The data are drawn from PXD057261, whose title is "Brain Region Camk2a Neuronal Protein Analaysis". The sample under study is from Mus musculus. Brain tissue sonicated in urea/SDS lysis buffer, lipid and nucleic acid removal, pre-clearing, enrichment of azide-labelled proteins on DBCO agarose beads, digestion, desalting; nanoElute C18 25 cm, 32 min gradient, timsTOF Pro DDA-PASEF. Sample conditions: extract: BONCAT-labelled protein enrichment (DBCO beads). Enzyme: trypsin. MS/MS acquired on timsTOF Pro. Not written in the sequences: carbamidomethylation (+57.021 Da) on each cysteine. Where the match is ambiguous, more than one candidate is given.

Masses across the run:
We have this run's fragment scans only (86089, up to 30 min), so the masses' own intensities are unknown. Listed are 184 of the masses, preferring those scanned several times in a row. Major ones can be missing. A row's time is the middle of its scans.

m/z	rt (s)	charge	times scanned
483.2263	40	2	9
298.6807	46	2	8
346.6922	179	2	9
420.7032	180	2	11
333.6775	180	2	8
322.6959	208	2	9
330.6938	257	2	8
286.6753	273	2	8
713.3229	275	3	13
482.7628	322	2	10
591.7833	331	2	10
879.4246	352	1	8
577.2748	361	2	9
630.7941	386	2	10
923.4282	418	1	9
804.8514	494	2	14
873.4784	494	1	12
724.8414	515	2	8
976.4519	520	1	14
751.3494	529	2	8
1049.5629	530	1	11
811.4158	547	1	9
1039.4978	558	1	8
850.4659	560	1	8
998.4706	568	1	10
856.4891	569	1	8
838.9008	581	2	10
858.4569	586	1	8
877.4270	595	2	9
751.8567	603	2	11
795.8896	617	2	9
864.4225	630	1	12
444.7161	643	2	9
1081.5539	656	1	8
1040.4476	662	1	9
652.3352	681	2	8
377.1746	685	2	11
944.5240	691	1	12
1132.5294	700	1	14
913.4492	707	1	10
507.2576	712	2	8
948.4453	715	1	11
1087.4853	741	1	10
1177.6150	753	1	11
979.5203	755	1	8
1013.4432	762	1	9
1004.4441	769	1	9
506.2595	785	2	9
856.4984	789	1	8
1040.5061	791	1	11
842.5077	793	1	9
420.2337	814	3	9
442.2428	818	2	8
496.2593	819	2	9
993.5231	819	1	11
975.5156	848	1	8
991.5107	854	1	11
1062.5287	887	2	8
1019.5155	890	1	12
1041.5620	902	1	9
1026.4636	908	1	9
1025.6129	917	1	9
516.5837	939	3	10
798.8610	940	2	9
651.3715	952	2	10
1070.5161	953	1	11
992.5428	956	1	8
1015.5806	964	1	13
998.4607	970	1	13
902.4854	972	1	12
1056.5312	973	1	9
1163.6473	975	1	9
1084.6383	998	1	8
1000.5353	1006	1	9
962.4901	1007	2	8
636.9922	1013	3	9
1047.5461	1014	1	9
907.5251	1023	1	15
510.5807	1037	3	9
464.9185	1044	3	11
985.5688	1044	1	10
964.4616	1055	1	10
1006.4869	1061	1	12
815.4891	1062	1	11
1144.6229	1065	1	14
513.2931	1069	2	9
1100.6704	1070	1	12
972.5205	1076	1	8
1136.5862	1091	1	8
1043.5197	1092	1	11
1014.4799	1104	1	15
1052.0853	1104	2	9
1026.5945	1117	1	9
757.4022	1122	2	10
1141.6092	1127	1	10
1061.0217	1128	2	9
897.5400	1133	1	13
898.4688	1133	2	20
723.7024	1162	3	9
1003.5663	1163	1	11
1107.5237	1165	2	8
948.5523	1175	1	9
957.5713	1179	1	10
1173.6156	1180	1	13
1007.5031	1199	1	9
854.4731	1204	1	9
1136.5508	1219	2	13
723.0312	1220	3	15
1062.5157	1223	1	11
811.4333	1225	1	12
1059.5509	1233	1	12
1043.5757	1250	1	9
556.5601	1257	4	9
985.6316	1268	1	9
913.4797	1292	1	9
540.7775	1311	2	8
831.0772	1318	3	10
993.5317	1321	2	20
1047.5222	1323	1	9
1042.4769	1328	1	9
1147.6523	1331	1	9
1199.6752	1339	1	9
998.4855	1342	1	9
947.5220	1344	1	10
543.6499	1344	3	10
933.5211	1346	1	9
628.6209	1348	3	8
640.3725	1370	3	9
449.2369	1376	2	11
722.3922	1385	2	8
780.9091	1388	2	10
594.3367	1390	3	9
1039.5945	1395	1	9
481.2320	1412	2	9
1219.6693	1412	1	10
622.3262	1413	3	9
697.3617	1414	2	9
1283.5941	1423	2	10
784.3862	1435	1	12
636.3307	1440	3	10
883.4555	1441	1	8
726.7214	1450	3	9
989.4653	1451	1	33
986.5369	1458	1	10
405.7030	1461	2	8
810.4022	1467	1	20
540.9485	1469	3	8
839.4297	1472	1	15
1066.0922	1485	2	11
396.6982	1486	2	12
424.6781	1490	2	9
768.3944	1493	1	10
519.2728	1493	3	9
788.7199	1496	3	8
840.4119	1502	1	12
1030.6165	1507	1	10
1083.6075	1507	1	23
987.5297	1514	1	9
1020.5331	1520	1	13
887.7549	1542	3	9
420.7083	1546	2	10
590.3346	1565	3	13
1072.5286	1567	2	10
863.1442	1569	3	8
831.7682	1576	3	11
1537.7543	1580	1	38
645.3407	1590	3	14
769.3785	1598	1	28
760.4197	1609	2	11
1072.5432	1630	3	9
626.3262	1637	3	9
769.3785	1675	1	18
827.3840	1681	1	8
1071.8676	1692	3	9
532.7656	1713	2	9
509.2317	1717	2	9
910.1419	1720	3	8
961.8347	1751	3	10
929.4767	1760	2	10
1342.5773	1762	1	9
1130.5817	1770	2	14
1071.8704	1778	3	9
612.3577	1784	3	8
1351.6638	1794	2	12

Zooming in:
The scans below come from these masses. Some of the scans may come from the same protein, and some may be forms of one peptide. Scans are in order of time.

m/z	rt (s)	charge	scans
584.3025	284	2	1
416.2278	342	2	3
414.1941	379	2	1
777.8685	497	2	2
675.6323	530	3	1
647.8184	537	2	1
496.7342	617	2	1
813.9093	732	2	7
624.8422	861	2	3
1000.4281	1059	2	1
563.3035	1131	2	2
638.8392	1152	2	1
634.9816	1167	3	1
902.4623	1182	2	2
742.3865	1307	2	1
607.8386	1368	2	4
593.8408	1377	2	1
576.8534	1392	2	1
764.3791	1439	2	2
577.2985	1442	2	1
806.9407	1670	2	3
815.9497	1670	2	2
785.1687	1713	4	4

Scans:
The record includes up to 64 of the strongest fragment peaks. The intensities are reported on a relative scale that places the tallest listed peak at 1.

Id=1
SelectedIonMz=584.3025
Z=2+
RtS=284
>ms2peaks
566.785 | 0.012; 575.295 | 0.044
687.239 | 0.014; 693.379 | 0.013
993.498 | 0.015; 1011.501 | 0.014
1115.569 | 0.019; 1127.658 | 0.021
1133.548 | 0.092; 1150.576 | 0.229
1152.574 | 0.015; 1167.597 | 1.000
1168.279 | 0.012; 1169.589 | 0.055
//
Possible identities:
- QQSNEHLRR (60%)
Protein: Alpha-actinin-4 (Actn4, P57780), if the peptide is right
Labelled peaks: 575.295 -> p-H2O²⁺; 693.379 -> y5-NH3; 993.498 -> b8; 1167.597 -> p

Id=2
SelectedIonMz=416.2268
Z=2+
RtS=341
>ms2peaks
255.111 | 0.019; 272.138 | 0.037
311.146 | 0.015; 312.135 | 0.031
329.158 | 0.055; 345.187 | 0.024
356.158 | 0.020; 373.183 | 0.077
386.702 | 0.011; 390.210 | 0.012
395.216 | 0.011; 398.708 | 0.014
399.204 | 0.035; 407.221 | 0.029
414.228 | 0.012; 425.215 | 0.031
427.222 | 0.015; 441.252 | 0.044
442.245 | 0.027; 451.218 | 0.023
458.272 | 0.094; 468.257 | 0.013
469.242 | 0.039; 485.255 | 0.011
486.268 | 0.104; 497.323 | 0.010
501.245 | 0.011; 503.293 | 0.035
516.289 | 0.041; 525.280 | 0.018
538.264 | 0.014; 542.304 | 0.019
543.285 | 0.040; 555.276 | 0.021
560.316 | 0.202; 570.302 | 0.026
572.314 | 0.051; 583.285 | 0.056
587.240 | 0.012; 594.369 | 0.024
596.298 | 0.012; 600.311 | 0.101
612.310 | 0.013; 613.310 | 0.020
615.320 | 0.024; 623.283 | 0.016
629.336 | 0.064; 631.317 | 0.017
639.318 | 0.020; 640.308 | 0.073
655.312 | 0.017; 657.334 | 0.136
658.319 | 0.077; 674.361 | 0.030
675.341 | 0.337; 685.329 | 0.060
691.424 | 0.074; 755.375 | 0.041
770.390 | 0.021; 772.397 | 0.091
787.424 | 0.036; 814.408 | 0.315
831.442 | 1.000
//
Possible identities:
- RDTINGR (99%)
Protein: Spectrin alpha chain, non-erythrocytic 1 (Sptan1, P16546)
Labelled peaks: 255.111 -> b2-NH3; 272.138 -> b2; 329.158 -> y3-NH3; 345.187 -> a3; 356.158 -> b3-NH3; 373.183 -> b3; 407.221 -> p-H2O²⁺; 442.245 -> y4-NH3; 458.272 -> a4; 468.257 -> b4-H2O; 469.242 -> b4-NH3; 486.268 -> b4; 542.304 -> y5-H2O; 543.285 -> y5-NH3; 560.316 -> y5; 572.314 -> a5; 583.285 -> b5-NH3; 600.311 -> b5; 629.336 -> a6; 639.318 -> b6-H2O; 640.308 -> b6-NH3; 657.334 -> b6; 658.319 -> y6-NH3; 675.341 -> y6; 831.442 -> p

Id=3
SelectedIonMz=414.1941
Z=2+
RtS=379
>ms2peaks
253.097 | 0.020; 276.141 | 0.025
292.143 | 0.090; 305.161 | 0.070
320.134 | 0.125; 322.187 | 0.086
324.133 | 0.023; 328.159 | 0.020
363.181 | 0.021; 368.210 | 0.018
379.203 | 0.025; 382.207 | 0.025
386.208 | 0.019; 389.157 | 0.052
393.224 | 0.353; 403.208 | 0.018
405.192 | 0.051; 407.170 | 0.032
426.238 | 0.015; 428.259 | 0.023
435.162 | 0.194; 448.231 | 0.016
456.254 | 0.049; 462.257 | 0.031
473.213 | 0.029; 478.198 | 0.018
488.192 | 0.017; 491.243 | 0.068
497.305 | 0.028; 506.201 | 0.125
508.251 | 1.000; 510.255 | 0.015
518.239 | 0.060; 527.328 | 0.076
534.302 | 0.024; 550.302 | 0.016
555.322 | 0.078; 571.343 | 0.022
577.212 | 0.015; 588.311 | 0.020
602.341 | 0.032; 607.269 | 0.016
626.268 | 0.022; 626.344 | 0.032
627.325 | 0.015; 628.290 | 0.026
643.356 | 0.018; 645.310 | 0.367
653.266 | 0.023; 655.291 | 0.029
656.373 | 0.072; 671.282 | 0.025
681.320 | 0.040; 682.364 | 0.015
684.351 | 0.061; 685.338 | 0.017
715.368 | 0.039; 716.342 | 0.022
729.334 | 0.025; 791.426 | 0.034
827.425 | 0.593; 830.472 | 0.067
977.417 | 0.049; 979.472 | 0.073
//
Possible identities:
- [Glu->pyro-Glu]-EAHDAFR (85%)
Protein: Spectrin alpha chain, non-erythrocytic 1 (Sptan1, P16546)
Labelled peaks: 292.143 -> a3; 305.161 -> y2-NH3; 320.134 -> b3; 322.187 -> y2; 393.224 -> y3; 405.192 -> p-H2O²⁺; 407.170 -> a4; 435.162 -> b4; 488.192 -> b5-H2O; 506.201 -> b5; 508.251 -> y4; 645.310 -> y5; 653.266 -> b6; 716.342 -> y6

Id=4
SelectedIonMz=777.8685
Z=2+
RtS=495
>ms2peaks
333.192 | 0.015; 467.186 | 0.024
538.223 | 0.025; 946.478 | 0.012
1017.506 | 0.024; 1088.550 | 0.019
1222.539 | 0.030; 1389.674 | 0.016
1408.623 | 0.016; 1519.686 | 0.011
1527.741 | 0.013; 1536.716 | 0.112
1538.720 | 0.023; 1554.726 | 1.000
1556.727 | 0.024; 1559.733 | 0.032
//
Possible identities:
- [Formyl]-HTEAAAAQREEWK (40%)
Protein: Heterogeneous nuclear ribonucleoprotein D0 (Hnrnpd, Q60668), if the peptide is right
Labelled peaks: 333.192 -> y2; 467.186 -> b4; 538.223 -> b5; 946.478 -> y7; 1017.506 -> y8; 1088.550 -> y9; 1222.539 -> b11; 1389.674 -> y12; 1408.623 -> b12; 1554.726 -> p

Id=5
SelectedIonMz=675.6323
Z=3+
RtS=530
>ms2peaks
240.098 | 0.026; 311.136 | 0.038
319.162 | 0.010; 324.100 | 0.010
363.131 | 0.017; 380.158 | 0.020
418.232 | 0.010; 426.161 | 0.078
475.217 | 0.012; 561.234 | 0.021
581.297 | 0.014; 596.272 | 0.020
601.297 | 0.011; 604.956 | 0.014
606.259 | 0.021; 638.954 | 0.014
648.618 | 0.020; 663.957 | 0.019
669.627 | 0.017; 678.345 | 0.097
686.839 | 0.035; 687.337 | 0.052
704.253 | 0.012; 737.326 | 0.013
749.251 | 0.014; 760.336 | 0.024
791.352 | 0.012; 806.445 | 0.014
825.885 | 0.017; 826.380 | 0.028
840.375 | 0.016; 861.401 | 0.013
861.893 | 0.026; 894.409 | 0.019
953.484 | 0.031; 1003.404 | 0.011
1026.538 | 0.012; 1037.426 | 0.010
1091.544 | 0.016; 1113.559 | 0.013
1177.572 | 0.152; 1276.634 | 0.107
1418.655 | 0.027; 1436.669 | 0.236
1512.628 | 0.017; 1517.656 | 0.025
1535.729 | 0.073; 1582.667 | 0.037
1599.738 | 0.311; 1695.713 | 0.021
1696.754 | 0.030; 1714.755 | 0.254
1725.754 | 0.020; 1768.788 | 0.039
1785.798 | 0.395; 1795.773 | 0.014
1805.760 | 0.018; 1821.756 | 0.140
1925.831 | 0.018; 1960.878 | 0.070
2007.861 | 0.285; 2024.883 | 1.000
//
Possible identities:
- [Glu->pyro-Glu]-EQADYCVSHM[Oxidation]KPYVDGK (65%)
Protein: Spectrin alpha chain, non-erythrocytic 1 (Sptan1, P16546), if the peptide is right
Labelled peaks: 240.098 -> b2; 311.136 -> b3; 319.162 -> y3; 324.100 -> internal YC; 418.232 -> y4; 426.161 -> b4; 475.217 -> internal PYVD; 581.297 -> y5; 669.627 -> p-H2O³⁺; 678.345 -> y6; 749.251 -> b6; 791.352 -> y13-H2O²⁺; 806.445 -> y7; 953.484 -> y8; 1026.538 -> y9-CH4SO; 1177.572 -> y10; 1276.634 -> y11; 1418.655 -> y12-H2O; 1436.669 -> y12; 1535.729 -> y13-CH4SO; 1599.738 -> y13; 1696.754 -> y14-H2O; 1714.755 -> y14; 1768.788 -> y15-NH3; 1785.798 -> y15; 1821.756 -> b15; 2024.883 -> p

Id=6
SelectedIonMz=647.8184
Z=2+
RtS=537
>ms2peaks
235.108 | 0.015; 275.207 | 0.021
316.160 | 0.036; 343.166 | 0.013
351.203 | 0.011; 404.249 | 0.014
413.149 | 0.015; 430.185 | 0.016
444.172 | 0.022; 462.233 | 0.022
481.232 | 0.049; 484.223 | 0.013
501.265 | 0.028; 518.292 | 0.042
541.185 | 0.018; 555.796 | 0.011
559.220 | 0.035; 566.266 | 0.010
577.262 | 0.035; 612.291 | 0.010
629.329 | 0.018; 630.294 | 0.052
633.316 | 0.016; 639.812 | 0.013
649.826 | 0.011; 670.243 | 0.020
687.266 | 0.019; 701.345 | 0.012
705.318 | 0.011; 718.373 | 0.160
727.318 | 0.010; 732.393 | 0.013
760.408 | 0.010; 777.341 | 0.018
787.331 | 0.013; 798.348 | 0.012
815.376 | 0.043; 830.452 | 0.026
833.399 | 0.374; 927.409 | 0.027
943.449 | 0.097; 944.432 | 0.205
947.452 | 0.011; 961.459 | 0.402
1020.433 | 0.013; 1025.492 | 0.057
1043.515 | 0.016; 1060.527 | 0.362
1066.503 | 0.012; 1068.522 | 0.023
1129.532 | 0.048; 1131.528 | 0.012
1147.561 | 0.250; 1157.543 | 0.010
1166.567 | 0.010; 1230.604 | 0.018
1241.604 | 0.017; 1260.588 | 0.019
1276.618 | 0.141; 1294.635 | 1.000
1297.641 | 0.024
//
Possible identities:
- FSVQDAENEKK (99%)
Protein: Zinc transporter ZIP10 (Slc39a10, Q6P5F6)
Labelled peaks: 235.108 -> b2; 275.207 -> y2; 404.249 -> y3; 444.172 -> internal QDAE; 462.233 -> b4; 481.232 -> y8²⁺; 501.265 -> y4-NH3; 518.292 -> y4; 577.262 -> b5; 629.329 -> y5-H2O; 630.294 -> b6-H2O; 701.345 -> y6-NH3; 718.373 -> y6; 777.341 -> b7; 833.399 -> y7; 943.449 -> y8-H2O; 944.432 -> y8-NH3; 961.459 -> y8; 1020.433 -> b9; 1060.527 -> y9; 1147.561 -> y10; 1294.635 -> p

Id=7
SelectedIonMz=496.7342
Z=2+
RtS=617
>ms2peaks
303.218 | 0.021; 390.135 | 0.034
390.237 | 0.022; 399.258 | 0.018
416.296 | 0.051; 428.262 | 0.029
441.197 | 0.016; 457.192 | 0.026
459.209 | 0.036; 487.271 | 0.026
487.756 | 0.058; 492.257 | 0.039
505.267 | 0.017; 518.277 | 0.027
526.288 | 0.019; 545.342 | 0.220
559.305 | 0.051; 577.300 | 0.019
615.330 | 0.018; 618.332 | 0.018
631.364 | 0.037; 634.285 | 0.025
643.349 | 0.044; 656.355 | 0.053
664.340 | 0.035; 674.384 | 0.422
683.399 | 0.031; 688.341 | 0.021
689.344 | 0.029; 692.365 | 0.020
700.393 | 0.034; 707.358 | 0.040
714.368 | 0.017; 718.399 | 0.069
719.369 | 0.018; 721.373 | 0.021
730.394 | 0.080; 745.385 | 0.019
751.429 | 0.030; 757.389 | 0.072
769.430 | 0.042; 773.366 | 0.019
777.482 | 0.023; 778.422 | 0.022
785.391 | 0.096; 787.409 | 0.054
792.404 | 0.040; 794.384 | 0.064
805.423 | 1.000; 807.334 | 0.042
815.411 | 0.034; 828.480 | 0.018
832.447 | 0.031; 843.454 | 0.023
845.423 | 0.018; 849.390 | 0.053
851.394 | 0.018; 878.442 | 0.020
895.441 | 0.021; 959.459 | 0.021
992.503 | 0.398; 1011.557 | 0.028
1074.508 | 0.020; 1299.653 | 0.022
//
Possible identities:
- CNSLEEIK (65%)
Protein: Spectrin alpha chain, non-erythrocytic 1 (Sptan1, P16546), if the peptide is right
Labelled peaks: 457.192 -> b4-H2O; 518.277 -> y4; 631.364 -> y5; 700.393 -> y6-H2O; 718.399 -> y6; 815.411 -> y7-NH3; 832.447 -> y7

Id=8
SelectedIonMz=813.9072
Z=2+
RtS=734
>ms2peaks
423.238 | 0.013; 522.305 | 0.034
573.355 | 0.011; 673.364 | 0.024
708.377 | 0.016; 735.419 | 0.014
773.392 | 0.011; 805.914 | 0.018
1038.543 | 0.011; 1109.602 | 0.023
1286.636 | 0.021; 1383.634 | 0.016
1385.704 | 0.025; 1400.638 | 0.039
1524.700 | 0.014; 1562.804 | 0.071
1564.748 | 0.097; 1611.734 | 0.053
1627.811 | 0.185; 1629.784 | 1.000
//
Possible identities:
- LINANM[Oxidation]M[Oxidation]VLGHEPR (60%)
Protein: 26S proteasome non-ATPase regulatory subunit 14 (Psmd14, O35593), if the peptide is right
Labelled peaks: 708.377 -> y6; 1383.634 -> y12-NH3; 1400.638 -> y12

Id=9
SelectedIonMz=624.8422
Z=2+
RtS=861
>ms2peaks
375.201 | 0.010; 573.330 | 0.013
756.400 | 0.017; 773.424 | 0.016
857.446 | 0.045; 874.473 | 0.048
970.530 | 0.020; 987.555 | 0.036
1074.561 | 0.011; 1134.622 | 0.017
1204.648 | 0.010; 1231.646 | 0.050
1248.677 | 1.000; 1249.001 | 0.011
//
Possible identities:
- NFITAEELRR (99%)
Protein: Alpha-actinin-4 (Actn4, P57780)
Labelled peaks: 375.201 -> b3; 756.400 -> y6-NH3; 773.424 -> y6; 857.446 -> y7-NH3; 874.473 -> y7; 970.530 -> y8-NH3; 987.555 -> y8; 1074.561 -> b9; 1134.622 -> y9

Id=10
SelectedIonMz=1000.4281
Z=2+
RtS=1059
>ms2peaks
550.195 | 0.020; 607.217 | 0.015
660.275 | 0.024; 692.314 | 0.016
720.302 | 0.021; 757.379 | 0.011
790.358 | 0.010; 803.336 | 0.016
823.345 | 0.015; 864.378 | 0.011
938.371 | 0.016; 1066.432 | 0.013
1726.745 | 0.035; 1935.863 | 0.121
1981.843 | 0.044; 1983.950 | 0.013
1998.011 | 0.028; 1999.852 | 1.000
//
Possible identities:
- SWM[Oxidation]EGLTLQDYSEHCK (90%)
Protein: 26S proteasome non-ATPase regulatory subunit 14 (Psmd14, O35593)
Labelled peaks: 550.195 -> b4; 607.217 -> b5; 660.275 -> y5; 720.302 -> b6; 790.358 -> y13²⁺; 803.336 -> b7-H2O; 823.345 -> y6; 938.371 -> y7; 1066.432 -> y8; 1726.745 -> y14; 1999.852 -> p

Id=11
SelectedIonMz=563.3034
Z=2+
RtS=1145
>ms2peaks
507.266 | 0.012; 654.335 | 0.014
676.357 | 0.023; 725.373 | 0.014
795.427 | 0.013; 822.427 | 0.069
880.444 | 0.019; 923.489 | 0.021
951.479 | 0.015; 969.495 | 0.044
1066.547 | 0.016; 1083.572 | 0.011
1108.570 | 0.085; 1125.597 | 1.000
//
Possible identities:
- RFPAFGFGAR (99%)
Protein: Copine-6 (Cpne6, Q9Z140)
Labelled peaks: 507.266 -> y5; 654.335 -> y6; 676.357 -> b6; 725.373 -> y7; 822.427 -> y8; 880.444 -> b8; 923.489 -> a9; 951.479 -> b9; 969.495 -> y9; 1125.597 -> p

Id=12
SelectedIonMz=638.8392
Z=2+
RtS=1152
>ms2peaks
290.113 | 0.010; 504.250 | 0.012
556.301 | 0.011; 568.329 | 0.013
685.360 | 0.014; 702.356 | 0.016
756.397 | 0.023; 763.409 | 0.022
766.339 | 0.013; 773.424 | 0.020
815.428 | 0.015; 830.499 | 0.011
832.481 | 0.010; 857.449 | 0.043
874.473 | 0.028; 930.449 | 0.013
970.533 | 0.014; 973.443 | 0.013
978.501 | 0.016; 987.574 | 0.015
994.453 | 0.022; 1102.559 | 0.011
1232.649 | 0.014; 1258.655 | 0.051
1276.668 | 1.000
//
Possible identities:
- [Formyl]-NFITAEELRR (35%)
Protein: Alpha-actinin-4 (Actn4, P57780), if the peptide is right
Labelled peaks: 290.113 -> b2; 504.250 -> b4; 685.360 -> y5-NH3; 756.397 -> y6-NH3; 773.424 -> y6; 857.449 -> y7-NH3; 874.473 -> y7; 970.533 -> y8-NH3; 987.574 -> y8; 1102.559 -> b9; 1276.668 -> p

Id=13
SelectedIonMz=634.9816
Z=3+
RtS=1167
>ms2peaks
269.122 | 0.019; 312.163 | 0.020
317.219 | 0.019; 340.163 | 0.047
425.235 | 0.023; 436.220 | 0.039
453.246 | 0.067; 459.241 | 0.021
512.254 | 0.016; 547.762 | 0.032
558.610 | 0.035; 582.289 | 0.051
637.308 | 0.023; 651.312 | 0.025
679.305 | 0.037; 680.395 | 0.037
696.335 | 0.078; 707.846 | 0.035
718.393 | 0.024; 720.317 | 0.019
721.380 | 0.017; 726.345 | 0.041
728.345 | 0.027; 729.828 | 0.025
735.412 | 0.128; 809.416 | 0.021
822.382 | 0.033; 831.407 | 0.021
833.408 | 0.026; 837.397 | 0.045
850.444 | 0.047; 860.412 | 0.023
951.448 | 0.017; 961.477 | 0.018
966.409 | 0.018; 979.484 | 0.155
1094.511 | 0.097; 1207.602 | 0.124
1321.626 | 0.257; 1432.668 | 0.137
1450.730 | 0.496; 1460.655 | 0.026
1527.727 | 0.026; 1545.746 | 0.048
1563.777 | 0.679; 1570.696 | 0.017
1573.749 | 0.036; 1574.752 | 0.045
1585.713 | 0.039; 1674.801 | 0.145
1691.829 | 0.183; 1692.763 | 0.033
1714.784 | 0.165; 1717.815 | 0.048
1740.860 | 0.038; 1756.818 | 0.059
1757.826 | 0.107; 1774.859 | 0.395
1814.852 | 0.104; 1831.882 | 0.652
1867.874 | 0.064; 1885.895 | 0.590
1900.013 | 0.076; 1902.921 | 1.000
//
Possible identities:
- AGT[Dehydrated]QIENIDEDFRDGLK (80%)
Protein: Alpha-actinin-4 (Actn4, P57780), if the peptide is right
Labelled peaks: 317.219 -> y3; 340.163 -> b4; 436.220 -> b5-NH3; 453.246 -> b5; 547.762 -> y9²⁺; 582.289 -> b6; 679.305 -> b7-NH3; 696.335 -> b7; 718.393 -> y6-NH3; 735.412 -> y6; 809.416 -> b8; 822.382 -> b15²⁺; 833.408 -> y7-NH3; 850.444 -> y7; 961.477 -> y8-H2O; 979.484 -> y8; 1094.511 -> y9; 1207.602 -> y10; 1321.626 -> y11; 1432.668 -> y12-H2O; 1545.746 -> y13-H2O; 1563.777 -> y13; 1674.801 -> y14-NH3; 1691.829 -> y14; 1756.818 -> b16; 1757.826 -> y15-NH3; 1774.859 -> y15; 1814.852 -> y16-NH3; 1831.882 -> y16; 1902.921 -> p

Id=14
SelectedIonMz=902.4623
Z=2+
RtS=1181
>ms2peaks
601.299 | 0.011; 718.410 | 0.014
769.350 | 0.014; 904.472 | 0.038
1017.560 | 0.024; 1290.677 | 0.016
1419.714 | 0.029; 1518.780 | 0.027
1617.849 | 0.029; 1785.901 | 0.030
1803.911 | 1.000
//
Possible identities:
- ADVVESWIGEKENSLK (90%)
Protein: Spectrin alpha chain, non-erythrocytic 1 (Sptan1, P16546)
Labelled peaks: 718.410 -> y6; 769.350 -> b7-H2O; 904.472 -> y8; 1017.560 -> y9; 1290.677 -> y11; 1419.714 -> y12; 1518.780 -> y13; 1617.849 -> y14; 1803.911 -> p

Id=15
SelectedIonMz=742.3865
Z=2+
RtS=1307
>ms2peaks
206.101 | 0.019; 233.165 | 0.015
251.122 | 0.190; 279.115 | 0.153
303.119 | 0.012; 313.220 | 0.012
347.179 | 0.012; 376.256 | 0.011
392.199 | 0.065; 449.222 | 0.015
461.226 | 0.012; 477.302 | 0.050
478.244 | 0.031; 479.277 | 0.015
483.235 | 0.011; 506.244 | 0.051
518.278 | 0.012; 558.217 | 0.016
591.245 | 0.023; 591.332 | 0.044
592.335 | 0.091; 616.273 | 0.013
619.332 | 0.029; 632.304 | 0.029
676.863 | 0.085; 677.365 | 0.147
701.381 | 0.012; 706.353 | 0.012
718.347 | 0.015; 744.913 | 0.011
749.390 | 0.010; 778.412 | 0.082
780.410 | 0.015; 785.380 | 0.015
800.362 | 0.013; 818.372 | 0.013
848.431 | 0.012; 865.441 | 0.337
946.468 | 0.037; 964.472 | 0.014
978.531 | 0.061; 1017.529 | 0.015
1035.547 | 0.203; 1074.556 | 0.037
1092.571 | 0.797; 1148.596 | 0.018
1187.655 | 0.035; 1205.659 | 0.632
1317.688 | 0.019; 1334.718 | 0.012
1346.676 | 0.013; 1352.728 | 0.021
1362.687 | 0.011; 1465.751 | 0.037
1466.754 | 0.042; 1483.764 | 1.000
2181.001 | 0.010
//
Possible identities:
- MFIGGLSWDTTKK (99%)
Protein: Heterogeneous nuclear ribonucleoprotein D0 (Hnrnpd, Q60668)
Labelled peaks: 251.122 -> a2; 279.115 -> b2; 376.256 -> y3; 392.199 -> b3; 449.222 -> b4; 477.302 -> y4; 506.244 -> b5; 518.278 -> y9²⁺; 591.332 -> a6; 592.335 -> y5; 619.332 -> b6; 676.863 -> y12²⁺; 706.353 -> b7; 778.412 -> y6; 848.431 -> y7-NH3; 865.441 -> y7; 978.531 -> y8; 1017.529 -> y9-H2O; 1035.547 -> y9; 1074.556 -> y10-H2O; 1092.571 -> y10; 1187.655 -> y11-H2O; 1205.659 -> y11; 1334.718 -> y12-H2O; 1352.728 -> y12; 1483.764 -> p

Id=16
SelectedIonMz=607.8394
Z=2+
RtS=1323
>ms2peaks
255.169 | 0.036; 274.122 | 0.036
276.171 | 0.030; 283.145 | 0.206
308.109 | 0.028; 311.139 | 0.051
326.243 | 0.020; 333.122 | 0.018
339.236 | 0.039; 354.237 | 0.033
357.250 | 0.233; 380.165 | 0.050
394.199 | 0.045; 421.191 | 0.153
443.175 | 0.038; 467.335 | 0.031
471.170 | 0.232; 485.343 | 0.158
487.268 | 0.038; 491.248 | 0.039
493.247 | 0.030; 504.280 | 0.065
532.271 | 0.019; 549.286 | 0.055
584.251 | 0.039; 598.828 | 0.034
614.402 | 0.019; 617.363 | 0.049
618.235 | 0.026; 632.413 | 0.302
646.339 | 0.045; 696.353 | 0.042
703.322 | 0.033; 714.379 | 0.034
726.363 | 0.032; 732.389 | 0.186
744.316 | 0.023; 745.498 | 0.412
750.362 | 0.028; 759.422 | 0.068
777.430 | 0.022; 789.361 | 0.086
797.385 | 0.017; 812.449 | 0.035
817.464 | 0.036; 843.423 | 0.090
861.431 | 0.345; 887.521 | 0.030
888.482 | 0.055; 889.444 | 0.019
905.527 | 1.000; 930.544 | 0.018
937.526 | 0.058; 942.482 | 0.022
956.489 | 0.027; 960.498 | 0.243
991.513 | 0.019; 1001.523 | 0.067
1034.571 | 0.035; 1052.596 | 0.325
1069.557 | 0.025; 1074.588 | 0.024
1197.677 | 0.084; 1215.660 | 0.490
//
Possible identities:
- [Formyl]-LLVEDLNKDK (85%)
Protein: Zinc transporter ZIP10 (Slc39a10, Q6P5F6)
Labelled peaks: 255.169 -> b2; 326.243 -> a3; 354.237 -> b3; 504.280 -> y4; 598.828 -> p-H2O²⁺; 617.363 -> y5; 714.379 -> y6-H2O; 732.389 -> y6; 843.423 -> y7-H2O; 861.431 -> y7; 942.482 -> y8-H2O; 960.498 -> y8

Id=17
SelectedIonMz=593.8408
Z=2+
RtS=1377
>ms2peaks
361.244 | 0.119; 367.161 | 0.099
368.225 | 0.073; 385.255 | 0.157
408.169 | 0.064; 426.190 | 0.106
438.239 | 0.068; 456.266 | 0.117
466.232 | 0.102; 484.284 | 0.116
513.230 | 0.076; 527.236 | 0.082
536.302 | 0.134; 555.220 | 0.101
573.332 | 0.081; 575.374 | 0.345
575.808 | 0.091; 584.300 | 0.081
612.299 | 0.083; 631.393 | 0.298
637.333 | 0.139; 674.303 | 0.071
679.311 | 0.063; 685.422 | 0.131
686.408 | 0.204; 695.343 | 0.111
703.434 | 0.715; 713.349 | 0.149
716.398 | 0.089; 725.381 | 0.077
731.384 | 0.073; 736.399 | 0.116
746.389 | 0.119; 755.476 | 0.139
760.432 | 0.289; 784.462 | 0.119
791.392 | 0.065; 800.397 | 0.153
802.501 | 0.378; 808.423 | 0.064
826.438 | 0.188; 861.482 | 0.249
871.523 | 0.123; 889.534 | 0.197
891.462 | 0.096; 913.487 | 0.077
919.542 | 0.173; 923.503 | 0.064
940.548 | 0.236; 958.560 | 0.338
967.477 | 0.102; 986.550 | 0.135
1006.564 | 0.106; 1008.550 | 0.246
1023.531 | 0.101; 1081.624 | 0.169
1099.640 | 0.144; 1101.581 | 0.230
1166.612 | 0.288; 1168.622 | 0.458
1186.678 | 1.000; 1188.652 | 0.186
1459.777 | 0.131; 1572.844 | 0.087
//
Possible identities:
- DLS[Dehydrated]SVQTLLTK (60%)
- DLSS[Dehydrated]VQTLLTK (25%)
Protein: Spectrin alpha chain, non-erythrocytic 1 (Sptan1, P16546)
Labelled peaks for the first candidate: 361.244 -> y3; 367.161 -> b4-H2O; 466.232 -> b5-H2O; 575.374 -> y5; 584.300 -> a6; 612.299 -> b6; 685.422 -> y6-H2O; 686.408 -> y6-NH3; 695.343 -> b7-H2O; 703.434 -> y6; 713.349 -> b7; 802.501 -> y7; 808.423 -> b8-H2O; 826.438 -> b8; 871.523 -> y8-H2O; 889.534 -> y8; 940.548 -> y9-H2O; 958.560 -> y9; 1023.531 -> b10-NH3

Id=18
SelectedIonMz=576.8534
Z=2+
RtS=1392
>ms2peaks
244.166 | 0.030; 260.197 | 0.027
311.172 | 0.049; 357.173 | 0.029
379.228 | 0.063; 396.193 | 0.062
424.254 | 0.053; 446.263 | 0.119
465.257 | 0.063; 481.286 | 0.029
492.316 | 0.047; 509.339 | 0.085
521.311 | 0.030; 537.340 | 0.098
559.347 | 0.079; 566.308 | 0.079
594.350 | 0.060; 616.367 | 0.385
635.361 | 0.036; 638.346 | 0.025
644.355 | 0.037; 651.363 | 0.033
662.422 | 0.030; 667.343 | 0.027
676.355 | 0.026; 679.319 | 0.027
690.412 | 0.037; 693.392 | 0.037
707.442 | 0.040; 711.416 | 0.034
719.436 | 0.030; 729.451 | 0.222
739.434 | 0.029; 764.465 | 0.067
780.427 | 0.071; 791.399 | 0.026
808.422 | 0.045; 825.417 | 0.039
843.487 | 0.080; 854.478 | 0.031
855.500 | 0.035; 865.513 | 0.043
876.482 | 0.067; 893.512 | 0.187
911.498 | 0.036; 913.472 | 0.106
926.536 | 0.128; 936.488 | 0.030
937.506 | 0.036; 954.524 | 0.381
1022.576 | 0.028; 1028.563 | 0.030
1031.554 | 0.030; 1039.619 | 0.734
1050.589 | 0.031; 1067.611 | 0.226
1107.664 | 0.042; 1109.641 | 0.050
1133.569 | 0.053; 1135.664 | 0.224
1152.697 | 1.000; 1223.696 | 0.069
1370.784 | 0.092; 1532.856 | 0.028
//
Possible identities:
- LLT[Dehydrated]NLGLGEIK (90%)
Protein: Zinc transporter ZIP10 (Slc39a10, Q6P5F6)
Labelled peaks: 260.197 -> y2; 311.172 -> internal LT[Dehydrated]N; 424.254 -> b4; 446.263 -> y4; 537.340 -> b5; 559.347 -> y5; 594.350 -> b6; 616.367 -> y6; 690.412 -> b7-NH3; 707.442 -> b7; 729.451 -> y7; 764.465 -> b8; 843.487 -> y8; 865.513 -> a9; 876.482 -> b9-NH3; 893.512 -> b9; 926.536 -> y9; 1022.576 -> y10-NH3; 1039.619 -> y10; 1152.697 -> p

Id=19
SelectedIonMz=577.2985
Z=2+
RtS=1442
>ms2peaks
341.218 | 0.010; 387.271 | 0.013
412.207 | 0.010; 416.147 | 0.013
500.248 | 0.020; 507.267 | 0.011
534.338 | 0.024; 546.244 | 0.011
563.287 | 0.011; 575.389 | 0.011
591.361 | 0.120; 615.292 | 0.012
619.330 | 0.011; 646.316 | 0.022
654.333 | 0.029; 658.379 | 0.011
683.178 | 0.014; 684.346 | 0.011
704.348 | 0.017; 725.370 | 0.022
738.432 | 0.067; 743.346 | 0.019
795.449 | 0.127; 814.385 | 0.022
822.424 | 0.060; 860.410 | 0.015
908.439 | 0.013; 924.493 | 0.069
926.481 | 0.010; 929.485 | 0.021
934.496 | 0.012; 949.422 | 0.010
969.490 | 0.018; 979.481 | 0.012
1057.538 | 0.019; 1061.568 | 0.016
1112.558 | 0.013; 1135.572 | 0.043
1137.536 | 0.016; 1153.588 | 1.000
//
Possible identities:
- [Formyl]-RFPAFGFGAR (35%)
Protein: Copine-6 (Cpne6, Q9Z140), if the peptide is right
Labelled peaks: 507.267 -> y5; 654.333 -> y6; 704.348 -> b6; 725.370 -> y7; 822.424 -> y8; 908.439 -> b8; 969.490 -> y9; 979.481 -> b9; 1153.588 -> p

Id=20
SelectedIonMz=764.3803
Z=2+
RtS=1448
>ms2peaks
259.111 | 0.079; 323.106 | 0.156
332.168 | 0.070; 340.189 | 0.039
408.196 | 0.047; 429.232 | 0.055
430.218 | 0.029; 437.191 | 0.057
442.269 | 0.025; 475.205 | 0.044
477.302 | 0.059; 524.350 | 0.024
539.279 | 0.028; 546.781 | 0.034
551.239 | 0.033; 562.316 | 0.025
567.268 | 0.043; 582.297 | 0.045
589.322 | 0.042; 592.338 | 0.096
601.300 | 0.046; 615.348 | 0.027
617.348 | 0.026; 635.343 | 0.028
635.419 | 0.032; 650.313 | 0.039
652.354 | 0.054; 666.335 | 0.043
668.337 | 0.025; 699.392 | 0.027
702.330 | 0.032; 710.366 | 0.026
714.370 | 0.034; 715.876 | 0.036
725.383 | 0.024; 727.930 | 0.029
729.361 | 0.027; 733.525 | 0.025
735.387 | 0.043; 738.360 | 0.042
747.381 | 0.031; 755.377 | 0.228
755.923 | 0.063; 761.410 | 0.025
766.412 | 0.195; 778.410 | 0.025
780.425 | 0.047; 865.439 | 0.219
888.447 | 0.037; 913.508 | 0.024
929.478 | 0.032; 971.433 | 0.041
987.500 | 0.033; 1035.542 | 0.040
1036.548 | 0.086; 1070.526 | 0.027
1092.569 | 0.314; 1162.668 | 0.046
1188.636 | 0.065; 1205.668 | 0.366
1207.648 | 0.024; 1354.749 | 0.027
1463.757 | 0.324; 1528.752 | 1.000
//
Against scan 15, the neutral mass is about 43.99 Da heavier. The peaks in common include scan 15's y4, y5, y6, y7, y9, y10 and y11. Shifted by that mass: scan 15's b2 to 323.106.
Possible identities:
- [Formyl]-M[Oxidation]FIGGLSWDTTKK (85%)
Protein: Heterogeneous nuclear ribonucleoprotein D0 (Hnrnpd, Q60668)
Labelled peaks: 323.106 -> b2; 408.196 -> a3; 475.205 -> b4-H2O; 477.302 -> y4; 546.781 -> y10²⁺; 592.338 -> y5; 755.377 -> p-H2O²⁺; 778.410 -> y6; 865.439 -> y7; 1035.542 -> y9; 1092.569 -> y10; 1188.636 -> y11-NH3; 1205.668 -> y11

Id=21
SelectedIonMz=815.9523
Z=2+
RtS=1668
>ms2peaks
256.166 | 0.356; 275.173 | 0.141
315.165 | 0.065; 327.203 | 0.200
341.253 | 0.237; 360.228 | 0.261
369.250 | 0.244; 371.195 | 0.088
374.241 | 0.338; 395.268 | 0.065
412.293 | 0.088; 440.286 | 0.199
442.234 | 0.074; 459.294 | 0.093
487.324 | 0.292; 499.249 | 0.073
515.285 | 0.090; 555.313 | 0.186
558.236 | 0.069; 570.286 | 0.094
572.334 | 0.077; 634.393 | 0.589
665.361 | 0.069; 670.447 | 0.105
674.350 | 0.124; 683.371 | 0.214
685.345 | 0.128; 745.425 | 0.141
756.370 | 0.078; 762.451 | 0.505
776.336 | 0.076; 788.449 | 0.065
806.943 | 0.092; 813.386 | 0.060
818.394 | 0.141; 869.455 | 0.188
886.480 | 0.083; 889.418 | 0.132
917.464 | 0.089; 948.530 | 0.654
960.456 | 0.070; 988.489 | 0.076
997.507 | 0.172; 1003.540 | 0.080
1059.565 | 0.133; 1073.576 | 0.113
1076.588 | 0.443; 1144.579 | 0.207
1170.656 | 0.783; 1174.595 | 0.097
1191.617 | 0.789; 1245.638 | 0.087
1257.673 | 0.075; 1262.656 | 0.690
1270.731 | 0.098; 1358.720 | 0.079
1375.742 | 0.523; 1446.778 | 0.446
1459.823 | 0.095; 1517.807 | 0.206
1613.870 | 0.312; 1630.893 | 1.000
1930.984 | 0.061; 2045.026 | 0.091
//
Possible identities:
- LAALADQWQFLVQK (99%)
Protein: Spectrin alpha chain, non-erythrocytic 1 (Sptan1, P16546)
Labelled peaks: 256.166 -> b3; 275.173 -> y2; 327.203 -> internal AALA; 341.253 -> a4; 369.250 -> b4; 371.195 -> internal ALAD; 374.241 -> y3; 412.293 -> a5; 440.286 -> b5; 487.324 -> y4; 555.313 -> b6; 634.393 -> y5; 665.361 -> b7-H2O; 683.371 -> b7; 745.425 -> y6-NH3; 762.451 -> y6; 806.943 -> p-H2O²⁺; 869.455 -> b8; 948.530 -> y7; 997.507 -> b9; 1059.565 -> y8-NH3; 1076.588 -> y8; 1144.579 -> b10; 1174.595 -> y9-NH3; 1191.617 -> y9; 1245.638 -> y10-NH3; 1257.673 -> b11; 1262.656 -> y10; 1358.720 -> y11-NH3; 1375.742 -> y11; 1446.778 -> y12; 1517.807 -> y13; 1630.893 -> p
Likely also present: IVFVPGCSVPLTIVK (2+, m/z 814.98): 360.228 -> b3; 459.294 -> b4; 670.447 -> y6; 1170.656 -> y11

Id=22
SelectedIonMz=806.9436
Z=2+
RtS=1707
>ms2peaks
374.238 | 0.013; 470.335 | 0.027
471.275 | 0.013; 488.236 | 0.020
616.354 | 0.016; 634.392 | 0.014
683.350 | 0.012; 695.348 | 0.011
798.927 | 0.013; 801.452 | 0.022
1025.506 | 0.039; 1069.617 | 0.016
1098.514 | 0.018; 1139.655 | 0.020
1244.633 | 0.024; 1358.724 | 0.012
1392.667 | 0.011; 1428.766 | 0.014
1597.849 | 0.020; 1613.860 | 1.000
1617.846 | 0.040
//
Possible identities:
- LAALAD[Dehydrated]QWQFLVQK (35%)
Protein: Spectrin alpha chain, non-erythrocytic 1 (Sptan1, P16546), if the peptide is right
Labelled peaks: 374.238 -> y3; 634.392 -> y5; 1244.633 -> y10; 1428.766 -> y12

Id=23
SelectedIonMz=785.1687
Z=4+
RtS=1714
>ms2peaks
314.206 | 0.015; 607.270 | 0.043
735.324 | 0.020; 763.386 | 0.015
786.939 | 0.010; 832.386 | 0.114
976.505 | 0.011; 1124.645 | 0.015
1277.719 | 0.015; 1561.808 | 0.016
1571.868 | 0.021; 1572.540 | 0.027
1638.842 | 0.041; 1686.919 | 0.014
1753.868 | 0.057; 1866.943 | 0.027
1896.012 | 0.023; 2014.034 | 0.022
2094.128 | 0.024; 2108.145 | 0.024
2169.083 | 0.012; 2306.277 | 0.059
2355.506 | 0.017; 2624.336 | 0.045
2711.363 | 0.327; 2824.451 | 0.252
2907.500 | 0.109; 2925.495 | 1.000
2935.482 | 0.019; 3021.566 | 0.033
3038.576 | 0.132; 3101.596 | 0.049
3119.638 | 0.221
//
Possible identities:
- VLTLSERPLDFLDLERPLPTPQSEESR (99%)
Protein: Mitochondrial fission factor (Mff, Q6PCP5)
Labelled peaks: 314.206 -> b3; 607.270 -> y5; 735.324 -> y6; 763.386 -> y13²⁺; 832.386 -> y7; 1124.645 -> b10; 1638.842 -> y14; 1753.868 -> y15; 1866.943 -> y16; 2014.034 -> y17; 2108.145 -> b18; 2306.277 -> b20; 2624.336 -> y22; 2711.363 -> y23; 2824.451 -> y24; 2907.500 -> y25-H2O; 2925.495 -> y25; 3021.566 -> y26-NH3; 3038.576 -> y26

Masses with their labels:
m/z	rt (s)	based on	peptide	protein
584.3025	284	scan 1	QQSNEHLRR (uncertain)	Actn4, if the peptide is right
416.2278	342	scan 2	RDTINGR	Sptan1
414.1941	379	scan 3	[Glu->pyro-Glu]-EAHDAFR	Sptan1
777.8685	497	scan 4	[Formyl]-HTEAAAAQREEWK (only a guess)	Hnrnpd, if the peptide is right
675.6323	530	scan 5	[Glu->pyro-Glu]-EQADYCVSHM[Oxidation]KPYVDGK (uncertain)	Sptan1, if the peptide is right
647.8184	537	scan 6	FSVQDAENEKK	Slc39a10
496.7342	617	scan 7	CNSLEEIK (uncertain)	Sptan1, if the peptide is right
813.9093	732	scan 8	LINANM[Oxidation]M[Oxidation]VLGHEPR (uncertain)	Psmd14, if the peptide is right
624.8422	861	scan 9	NFITAEELRR	Actn4
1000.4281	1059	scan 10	SWM[Oxidation]EGLTLQDYSEHCK	Psmd14
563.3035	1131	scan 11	RFPAFGFGAR	Cpne6
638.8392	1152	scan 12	[Formyl]-NFITAEELRR (only a guess)	Actn4, if the peptide is right
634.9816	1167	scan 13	AGT[Dehydrated]QIENIDEDFRDGLK (uncertain)	Actn4, if the peptide is right
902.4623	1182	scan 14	ADVVESWIGEKENSLK	Sptan1
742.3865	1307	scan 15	MFIGGLSWDTTKK	Hnrnpd
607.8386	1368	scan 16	[Formyl]-LLVEDLNKDK	Slc39a10
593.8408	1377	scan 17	DLS[Dehydrated]SVQTLLTK (site uncertain)	Sptan1
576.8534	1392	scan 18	LLT[Dehydrated]NLGLGEIK	Slc39a10
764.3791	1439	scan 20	[Formyl]-M[Oxidation]FIGGLSWDTTKK	Hnrnpd
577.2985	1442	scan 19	[Formyl]-RFPAFGFGAR (only a guess)	Cpne6, if the peptide is right
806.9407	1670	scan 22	LAALAD[Dehydrated]QWQFLVQK (only a guess)	Sptan1, if the peptide is right
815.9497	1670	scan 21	LAALADQWQFLVQK	Sptan1
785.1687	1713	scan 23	VLTLSERPLDFLDLERPLPTPQSEESR	Mff

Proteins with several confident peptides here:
- Scans 2, 3, 14, 17 and 21: 5 peptides of Spectrin alpha chain, non-erythrocytic 1 (Sptan1, P16546). These scans cover residues 1633-1646, 1739-1745, 1985-2000, 2007-2017 and 2131-2137 of its 2472 residues. Scans 5, 7 and 22 may belong here too.
- Scans 6, 16 and 18: 3 peptides of Zinc transporter ZIP10 (Slc39a10, Q6P5F6). These scans cover residues 51-61, 85-95 and 385-394 of its 833 residues.